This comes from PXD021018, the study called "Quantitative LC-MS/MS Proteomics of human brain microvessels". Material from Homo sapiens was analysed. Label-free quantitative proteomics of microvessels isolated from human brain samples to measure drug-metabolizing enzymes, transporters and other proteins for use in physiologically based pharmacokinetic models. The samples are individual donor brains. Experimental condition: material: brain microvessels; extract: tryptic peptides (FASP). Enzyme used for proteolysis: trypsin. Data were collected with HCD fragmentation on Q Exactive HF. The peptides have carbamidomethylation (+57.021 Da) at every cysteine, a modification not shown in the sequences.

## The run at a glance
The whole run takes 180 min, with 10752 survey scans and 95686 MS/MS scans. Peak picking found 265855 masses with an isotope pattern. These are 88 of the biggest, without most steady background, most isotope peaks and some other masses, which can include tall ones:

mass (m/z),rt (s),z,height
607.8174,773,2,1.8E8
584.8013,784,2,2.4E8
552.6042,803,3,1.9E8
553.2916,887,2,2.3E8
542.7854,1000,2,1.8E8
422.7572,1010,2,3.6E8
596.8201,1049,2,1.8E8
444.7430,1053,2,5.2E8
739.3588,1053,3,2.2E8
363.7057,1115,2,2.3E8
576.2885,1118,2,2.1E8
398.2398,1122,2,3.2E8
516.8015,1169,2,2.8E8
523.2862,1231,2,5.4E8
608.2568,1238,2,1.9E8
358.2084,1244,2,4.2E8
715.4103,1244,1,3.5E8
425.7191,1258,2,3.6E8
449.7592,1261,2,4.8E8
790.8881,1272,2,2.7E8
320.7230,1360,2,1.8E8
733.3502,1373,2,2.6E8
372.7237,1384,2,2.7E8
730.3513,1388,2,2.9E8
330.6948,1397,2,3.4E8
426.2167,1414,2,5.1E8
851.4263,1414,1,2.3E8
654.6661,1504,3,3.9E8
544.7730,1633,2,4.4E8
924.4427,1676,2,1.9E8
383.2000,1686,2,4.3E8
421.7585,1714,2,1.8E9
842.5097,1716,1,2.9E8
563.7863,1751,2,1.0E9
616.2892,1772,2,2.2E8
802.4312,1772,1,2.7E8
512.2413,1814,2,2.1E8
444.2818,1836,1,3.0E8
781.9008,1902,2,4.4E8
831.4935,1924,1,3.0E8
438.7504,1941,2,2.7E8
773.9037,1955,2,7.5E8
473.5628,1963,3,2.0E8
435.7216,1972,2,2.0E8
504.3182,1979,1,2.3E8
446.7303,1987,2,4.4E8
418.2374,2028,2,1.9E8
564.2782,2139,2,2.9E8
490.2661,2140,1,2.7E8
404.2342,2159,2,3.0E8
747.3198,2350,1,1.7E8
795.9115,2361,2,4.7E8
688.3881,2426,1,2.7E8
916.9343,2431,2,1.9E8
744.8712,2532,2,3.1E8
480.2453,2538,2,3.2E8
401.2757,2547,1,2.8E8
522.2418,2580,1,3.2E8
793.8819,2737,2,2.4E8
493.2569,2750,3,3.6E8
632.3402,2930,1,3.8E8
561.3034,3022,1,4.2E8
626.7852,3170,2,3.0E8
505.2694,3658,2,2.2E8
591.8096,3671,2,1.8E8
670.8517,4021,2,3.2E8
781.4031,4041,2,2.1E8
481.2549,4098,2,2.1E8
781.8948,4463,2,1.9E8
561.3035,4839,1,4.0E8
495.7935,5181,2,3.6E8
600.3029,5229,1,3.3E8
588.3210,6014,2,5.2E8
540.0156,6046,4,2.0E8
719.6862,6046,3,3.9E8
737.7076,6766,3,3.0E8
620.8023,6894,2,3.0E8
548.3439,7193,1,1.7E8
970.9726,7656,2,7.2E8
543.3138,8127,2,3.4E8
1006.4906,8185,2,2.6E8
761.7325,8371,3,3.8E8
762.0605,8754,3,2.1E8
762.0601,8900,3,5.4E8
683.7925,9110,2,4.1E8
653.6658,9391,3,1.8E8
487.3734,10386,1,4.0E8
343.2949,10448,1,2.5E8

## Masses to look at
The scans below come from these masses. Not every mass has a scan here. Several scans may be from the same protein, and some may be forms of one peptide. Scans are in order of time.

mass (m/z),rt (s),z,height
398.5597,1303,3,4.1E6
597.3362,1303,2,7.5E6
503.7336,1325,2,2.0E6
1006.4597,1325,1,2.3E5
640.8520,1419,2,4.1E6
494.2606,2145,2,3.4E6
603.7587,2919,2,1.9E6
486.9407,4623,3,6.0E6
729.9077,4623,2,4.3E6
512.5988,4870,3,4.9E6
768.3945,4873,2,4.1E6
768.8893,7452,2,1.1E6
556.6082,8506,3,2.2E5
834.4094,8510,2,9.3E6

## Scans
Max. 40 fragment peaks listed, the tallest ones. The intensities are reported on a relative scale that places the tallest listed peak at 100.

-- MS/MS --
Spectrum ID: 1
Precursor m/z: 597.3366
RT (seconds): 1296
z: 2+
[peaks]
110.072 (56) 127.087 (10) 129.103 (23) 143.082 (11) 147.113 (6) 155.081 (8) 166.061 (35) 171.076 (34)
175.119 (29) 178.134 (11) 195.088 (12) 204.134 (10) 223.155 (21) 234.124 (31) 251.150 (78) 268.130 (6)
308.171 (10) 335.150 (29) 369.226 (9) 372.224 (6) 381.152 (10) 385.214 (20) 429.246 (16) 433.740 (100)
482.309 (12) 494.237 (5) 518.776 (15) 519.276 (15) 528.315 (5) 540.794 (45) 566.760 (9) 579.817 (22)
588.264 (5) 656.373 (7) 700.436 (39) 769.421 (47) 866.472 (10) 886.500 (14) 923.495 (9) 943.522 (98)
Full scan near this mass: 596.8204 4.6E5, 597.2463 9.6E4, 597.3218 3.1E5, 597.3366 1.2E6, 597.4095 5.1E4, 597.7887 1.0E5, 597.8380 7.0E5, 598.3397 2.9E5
Leading candidate: LHGGEPTTIIR 99%
Protein: Nidogen-1 (NID1, P14543)
Peak identities:
110.07 imm(H)
175.12 y1
195.09 HG internal
223.16 a2
251.15 b2
308.17 b3
381.15 HGGE internal
494.24 b5
540.79 y10++
700.44 y6
886.50 y8
943.52 y9

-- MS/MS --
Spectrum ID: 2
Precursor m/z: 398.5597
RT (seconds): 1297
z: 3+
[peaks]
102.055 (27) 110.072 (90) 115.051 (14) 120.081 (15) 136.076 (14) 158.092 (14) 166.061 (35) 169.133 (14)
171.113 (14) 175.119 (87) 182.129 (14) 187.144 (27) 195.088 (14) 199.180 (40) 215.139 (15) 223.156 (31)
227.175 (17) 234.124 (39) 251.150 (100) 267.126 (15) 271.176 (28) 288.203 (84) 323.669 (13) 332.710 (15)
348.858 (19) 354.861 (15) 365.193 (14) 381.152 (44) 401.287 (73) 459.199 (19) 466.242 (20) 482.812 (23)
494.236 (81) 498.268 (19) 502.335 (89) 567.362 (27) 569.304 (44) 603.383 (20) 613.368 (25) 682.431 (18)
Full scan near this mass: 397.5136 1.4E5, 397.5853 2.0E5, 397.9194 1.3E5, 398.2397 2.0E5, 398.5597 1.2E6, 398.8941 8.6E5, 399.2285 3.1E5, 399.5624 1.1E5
The same neutral mass as scan 1, at another charge and at about the same time. The peaks in common include that scan's b2, b5 and y1.
Leading candidate: LHGGEPTTIIR 99%
Protein: Nidogen-1 (NID1, P14543)
Peak identities:
102.06 imm(E)
110.07 imm(H)
115.05 GG internal
158.09 y1-NH3
175.12 y1
187.14 TI-CO internal
195.09 HG internal
199.18 II-CO internal
215.14 TI internal
223.16 a2
227.18 II internal
251.15 b2
271.18 y2-NH3
288.20 y2
365.19 b4
381.15 HGGE internal
401.29 y3
466.24 a5
494.24 b5
502.34 y4
603.38 y5
682.43 y6-H2O

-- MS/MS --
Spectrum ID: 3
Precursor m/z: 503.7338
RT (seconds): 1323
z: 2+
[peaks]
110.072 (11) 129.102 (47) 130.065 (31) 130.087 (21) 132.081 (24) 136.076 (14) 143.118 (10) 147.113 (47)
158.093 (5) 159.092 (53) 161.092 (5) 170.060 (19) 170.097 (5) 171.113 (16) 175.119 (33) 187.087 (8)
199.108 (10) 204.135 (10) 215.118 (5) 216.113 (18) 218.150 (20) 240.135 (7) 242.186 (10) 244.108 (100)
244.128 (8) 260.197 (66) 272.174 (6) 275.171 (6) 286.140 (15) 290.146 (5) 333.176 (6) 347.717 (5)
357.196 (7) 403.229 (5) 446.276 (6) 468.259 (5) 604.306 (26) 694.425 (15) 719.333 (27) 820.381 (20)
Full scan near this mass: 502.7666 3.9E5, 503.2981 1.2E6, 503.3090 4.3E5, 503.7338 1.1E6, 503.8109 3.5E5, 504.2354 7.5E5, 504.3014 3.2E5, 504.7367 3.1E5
Leading candidate: WTDSNLDR 99%
Protein: Nidogen-1 (NID1, P14543)
Peak identities:
158.09 y1-NH3
159.09 imm(W)
175.12 y1
290.15 y2
403.23 y3
604.31 y5
719.33 y6
820.38 y7

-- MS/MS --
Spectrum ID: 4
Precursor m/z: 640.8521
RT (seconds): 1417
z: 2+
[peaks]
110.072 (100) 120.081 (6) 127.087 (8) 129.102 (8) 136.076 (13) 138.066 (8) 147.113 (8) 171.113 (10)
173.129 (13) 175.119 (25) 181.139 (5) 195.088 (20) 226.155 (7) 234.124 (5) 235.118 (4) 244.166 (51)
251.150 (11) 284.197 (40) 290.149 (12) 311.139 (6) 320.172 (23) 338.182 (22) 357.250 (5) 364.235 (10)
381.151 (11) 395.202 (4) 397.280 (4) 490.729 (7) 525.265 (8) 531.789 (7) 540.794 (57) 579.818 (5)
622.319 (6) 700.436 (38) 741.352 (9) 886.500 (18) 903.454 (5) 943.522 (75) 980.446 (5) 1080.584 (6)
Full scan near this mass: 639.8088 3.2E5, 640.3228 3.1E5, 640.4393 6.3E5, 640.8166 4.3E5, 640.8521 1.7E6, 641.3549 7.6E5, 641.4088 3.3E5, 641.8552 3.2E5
Against scan 1, this peptide measures about 87.03 Da heavier. Shared peaks include scan 1's y1, y6, y8, y9 and y10++. Moved by the same mass: scan 1's b2 to 338.18 (b3 here), b3 to 395.20 (b4 here).
Leading candidate: SLHGGEPTTIIR 90%
Protein: Nidogen-1 (NID1, P14543)
Peak identities:
110.07 imm(H)
173.13 a2
175.12 y1
195.09 HG internal
251.15 LH internal
320.17 b3-H2O
338.18 b3
381.15 HGGE internal
395.20 b4
531.79 y10-H2O++
540.79 y10++
700.44 y6
886.50 y8
943.52 y9
1080.58 y10

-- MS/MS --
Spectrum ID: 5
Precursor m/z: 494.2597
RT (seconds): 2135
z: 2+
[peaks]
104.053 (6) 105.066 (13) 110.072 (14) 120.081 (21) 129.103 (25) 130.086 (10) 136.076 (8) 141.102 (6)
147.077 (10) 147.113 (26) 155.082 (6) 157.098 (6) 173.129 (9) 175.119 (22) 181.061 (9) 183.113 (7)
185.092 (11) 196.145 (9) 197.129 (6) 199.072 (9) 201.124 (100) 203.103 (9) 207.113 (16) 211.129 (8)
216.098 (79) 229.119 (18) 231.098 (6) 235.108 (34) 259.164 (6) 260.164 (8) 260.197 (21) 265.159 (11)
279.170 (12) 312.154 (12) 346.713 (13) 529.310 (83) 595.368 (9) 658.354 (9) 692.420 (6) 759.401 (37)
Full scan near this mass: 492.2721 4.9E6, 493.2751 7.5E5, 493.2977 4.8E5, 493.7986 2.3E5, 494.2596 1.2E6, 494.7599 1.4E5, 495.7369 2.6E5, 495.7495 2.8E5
Leading candidate: DITEPSIGR 98%
Protein: Nidogen-1 (NID1, P14543)
Peak identities:
157.10 PS-CO internal
175.12 y1
185.09 PS internal
201.12 a2
203.10 TE-CO internal
229.12 b2
231.10 TE internal
265.16 y5++
312.15 b3-H2O
529.31 y5
658.35 y6
759.40 y7

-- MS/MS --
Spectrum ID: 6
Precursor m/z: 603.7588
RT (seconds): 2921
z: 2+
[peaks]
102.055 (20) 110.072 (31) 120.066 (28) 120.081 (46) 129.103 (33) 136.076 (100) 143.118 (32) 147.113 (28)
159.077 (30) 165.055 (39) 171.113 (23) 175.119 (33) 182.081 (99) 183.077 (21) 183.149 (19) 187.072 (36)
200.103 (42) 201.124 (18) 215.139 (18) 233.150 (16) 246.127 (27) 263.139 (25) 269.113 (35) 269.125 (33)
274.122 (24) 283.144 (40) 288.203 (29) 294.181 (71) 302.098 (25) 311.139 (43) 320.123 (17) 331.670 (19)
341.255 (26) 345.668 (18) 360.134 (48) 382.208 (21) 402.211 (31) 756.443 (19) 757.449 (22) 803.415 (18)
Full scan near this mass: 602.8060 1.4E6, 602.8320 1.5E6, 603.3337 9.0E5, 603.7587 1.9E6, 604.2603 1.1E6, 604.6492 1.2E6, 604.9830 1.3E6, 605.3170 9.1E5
Leading candidate: AQCIYTGGSSY 70%; none of these 30%
Protein: Nidogen-1 (NID1, P14543), if the peptide is right
Peak identities:
136.08 imm(Y)
182.08 y1
183.08 b2-NH3
200.10 b2
269.11 y2
360.13 b3

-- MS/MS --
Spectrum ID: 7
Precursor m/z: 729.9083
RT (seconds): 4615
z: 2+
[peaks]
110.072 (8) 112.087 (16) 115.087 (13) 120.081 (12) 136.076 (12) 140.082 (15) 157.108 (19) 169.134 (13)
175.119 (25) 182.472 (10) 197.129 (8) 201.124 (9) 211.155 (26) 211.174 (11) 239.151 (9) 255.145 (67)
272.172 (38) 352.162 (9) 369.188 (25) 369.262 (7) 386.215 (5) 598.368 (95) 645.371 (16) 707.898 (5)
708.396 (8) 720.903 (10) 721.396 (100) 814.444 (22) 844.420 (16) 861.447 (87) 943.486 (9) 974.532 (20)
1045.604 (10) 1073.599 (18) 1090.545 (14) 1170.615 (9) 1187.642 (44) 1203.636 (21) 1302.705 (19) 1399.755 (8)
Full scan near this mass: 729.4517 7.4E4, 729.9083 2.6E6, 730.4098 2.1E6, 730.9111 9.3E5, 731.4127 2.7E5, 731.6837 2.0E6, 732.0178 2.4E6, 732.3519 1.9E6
Leading candidate: RVLFETDLVNPR 99%
Protein: Nidogen-1 (NID1, P14543)
Peak identities:
112.09 imm(R-NH3)
120.08 imm(F)
157.11 y1-H2O
175.12 y1
239.15 b2-NH3
255.15 y2-NH3
272.17 y2
369.19 y3-NH3
369.26 b3
386.22 y3
598.37 y5
645.37 b5
720.90 precursor-H2O++
721.40 precursor-NH3++
814.44 y7
844.42 b7-NH3
861.45 b7
943.49 y8
974.53 b8
1045.60 a9
1073.60 b9
1090.55 y9
1170.62 b10-NH3
1187.64 b10
1203.64 y10
1302.71 y11

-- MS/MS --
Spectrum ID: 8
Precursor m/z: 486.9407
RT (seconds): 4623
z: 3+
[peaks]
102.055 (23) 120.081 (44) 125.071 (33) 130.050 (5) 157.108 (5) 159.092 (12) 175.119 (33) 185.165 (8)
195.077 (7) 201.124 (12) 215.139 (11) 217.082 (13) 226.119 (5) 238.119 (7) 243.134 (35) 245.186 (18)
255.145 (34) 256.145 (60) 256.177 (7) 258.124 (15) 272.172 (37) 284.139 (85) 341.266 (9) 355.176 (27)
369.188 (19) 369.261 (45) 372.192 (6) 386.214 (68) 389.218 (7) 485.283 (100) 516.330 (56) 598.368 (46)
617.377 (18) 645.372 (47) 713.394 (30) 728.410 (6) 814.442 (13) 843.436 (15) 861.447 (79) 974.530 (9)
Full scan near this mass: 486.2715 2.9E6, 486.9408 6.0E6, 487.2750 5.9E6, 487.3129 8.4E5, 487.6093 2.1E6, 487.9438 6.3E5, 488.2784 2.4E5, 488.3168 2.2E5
Same neutral mass as scan 7, at another charge and at about the same time. The peaks in common include scan 7's b5, b7, b8, y1, y2, y3, y5 and y7.
Leading candidate: RVLFETDLVNPR 99%
Protein: Nidogen-1 (NID1, P14543)
Peak identities:
102.06 imm(E)
120.08 b2-NH3++
157.11 y1-H2O
175.12 y1
217.08 TD internal
255.15 y2-NH3
256.18 b2
272.17 y2
341.27 a3
369.19 y3-NH3
369.26 b3
386.21 y3
485.28 y4
516.33 b4
598.37 y5
617.38 a5
645.37 b5
713.39 y6
728.41 b6-H2O
814.44 y7
843.44 b7-H2O
861.45 b7
974.53 b8

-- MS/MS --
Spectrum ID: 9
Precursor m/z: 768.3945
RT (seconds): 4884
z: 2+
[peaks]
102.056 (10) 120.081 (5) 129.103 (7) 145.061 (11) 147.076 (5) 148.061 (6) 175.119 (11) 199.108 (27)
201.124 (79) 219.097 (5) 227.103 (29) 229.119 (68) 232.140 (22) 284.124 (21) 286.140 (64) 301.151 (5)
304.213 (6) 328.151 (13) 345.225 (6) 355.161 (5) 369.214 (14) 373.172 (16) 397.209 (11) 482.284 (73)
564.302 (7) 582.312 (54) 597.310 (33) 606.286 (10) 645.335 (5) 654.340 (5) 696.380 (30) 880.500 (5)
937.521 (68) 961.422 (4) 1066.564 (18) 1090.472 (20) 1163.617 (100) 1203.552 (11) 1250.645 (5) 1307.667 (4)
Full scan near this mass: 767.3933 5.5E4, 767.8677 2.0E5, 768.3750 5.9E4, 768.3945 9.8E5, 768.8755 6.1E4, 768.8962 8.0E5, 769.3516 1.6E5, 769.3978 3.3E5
Leading candidate: DLGSPEGIAVDHLGR 99%
Protein: Nidogen-1 (NID1, P14543)
Peak identities:
102.06 imm(E)
145.06 GS internal
175.12 y1
199.11 PE-CO internal
201.12 a2
227.10 PE internal
229.12 b2
232.14 y2
284.12 PEG internal
286.14 b3
345.23 y3
355.16 b4-H2O
373.17 b4
397.21 PEGI internal
482.28 y4
582.31 y11++
597.31 y5
645.34 y13-H2O++
654.34 y13++
696.38 y6
880.50 y8
937.52 y9
1066.56 y10
1163.62 y11
1250.65 y12
1307.67 y13

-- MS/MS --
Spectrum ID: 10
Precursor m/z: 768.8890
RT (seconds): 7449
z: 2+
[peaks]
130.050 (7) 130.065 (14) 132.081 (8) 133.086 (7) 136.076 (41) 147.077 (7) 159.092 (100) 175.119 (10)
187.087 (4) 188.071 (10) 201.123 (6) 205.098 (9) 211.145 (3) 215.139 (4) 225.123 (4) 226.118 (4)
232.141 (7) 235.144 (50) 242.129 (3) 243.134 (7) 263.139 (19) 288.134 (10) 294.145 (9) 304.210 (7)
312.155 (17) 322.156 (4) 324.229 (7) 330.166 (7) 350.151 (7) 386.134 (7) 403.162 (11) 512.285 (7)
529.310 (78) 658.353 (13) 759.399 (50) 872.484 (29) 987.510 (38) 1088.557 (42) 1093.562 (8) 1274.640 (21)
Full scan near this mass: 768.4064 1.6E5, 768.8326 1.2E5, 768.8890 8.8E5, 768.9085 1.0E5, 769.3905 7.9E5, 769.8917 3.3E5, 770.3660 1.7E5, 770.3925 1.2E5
Relative to scan 5, this peptide measures about 549.26 Da heavier. Shared peaks include scan 5's y1, y5, y6 and y7.
Leading candidate: VYWTDITEPSIGR 99%
Protein: Nidogen-1 (NID1, P14543)
Peak identities:
136.08 imm(Y)
159.09 imm(W)
175.12 y1
201.12 SI internal
215.14 IT internal
232.14 y2
235.14 a2
263.14 b2
288.13 WT internal
312.16 TDI-H2O internal
322.16 YW-CO internal
330.17 TDI internal
350.15 YW internal
403.16 WTD internal
512.29 y5-NH3
529.31 y5
658.35 y6
759.40 y7
872.48 y8
987.51 y9
1088.56 y10
1274.64 y11

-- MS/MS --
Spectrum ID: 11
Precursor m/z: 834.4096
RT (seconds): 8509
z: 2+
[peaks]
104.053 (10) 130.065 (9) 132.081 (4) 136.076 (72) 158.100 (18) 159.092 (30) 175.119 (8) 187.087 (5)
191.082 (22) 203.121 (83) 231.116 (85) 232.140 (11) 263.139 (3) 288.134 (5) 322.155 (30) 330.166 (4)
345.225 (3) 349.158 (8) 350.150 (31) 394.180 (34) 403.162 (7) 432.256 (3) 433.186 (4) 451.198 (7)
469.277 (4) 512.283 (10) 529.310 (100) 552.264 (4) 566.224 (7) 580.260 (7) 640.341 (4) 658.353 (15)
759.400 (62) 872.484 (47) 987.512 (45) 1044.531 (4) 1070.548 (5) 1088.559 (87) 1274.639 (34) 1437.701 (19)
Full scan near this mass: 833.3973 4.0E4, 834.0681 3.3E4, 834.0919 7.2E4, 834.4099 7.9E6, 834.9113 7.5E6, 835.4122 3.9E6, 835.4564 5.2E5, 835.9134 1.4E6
Compared with scan 10, the neutral mass is about 131.04 Da heavier. Shared peaks include scan 10's y2, y5, y6, y7, y8, y9, y10 and y11. Moved by the same mass: that scan's b2 to 394.18 (b3 here).
Leading candidate: MVYWTDITEPSIGR 99%
Protein: Nidogen-1 (NID1, P14543)
Peak identities:
104.05 imm(M)
136.08 imm(Y)
159.09 imm(W)
175.12 y1
203.12 a2
231.12 b2
232.14 y2
263.14 VY internal
288.13 WT internal
322.16 YW-CO internal
330.17 TDI internal
345.23 y3
350.15 YW internal
394.18 b3
403.16 WTD internal
432.26 y4
433.19 YWT-H2O internal
451.20 YWT internal
512.28 y5-NH3
529.31 y5
552.26 a4
566.22 YWTD internal
580.26 b4
640.34 y6-H2O
658.35 y6
759.40 y7
872.48 y8
987.51 y9
1070.55 y10-H2O
1088.56 y10
1274.64 y11
1437.70 y12

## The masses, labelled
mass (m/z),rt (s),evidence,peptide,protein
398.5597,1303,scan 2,LHGGEPTTIIR,NID1
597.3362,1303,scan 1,LHGGEPTTIIR,NID1
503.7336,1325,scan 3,WTDSNLDR,NID1
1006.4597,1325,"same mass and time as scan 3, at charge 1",WTDSNLDR,NID1
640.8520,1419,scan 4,SLHGGEPTTIIR,NID1
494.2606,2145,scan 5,DITEPSIGR,NID1
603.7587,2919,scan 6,AQCIYTGGSSY (uncertain),"NID1, if the peptide is right"
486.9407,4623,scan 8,RVLFETDLVNPR,NID1
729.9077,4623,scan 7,RVLFETDLVNPR,NID1
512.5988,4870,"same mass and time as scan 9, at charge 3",DLGSPEGIAVDHLGR,NID1
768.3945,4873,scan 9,DLGSPEGIAVDHLGR,NID1
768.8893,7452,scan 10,VYWTDITEPSIGR,NID1
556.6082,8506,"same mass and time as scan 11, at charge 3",MVYWTDITEPSIGR,NID1
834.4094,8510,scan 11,MVYWTDITEPSIGR,NID1

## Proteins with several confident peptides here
- Scans 1, 2, 3, 4, 5, 7, 8, 9, 10 and 11: 8 peptides of Nidogen-1 (NID1, P14543). These scans cover residues 991-1004, 1006-1017, 1019-1033, 1037-1044 and 1056-1067 of its 1247 residues. Scan 6 may belong here too.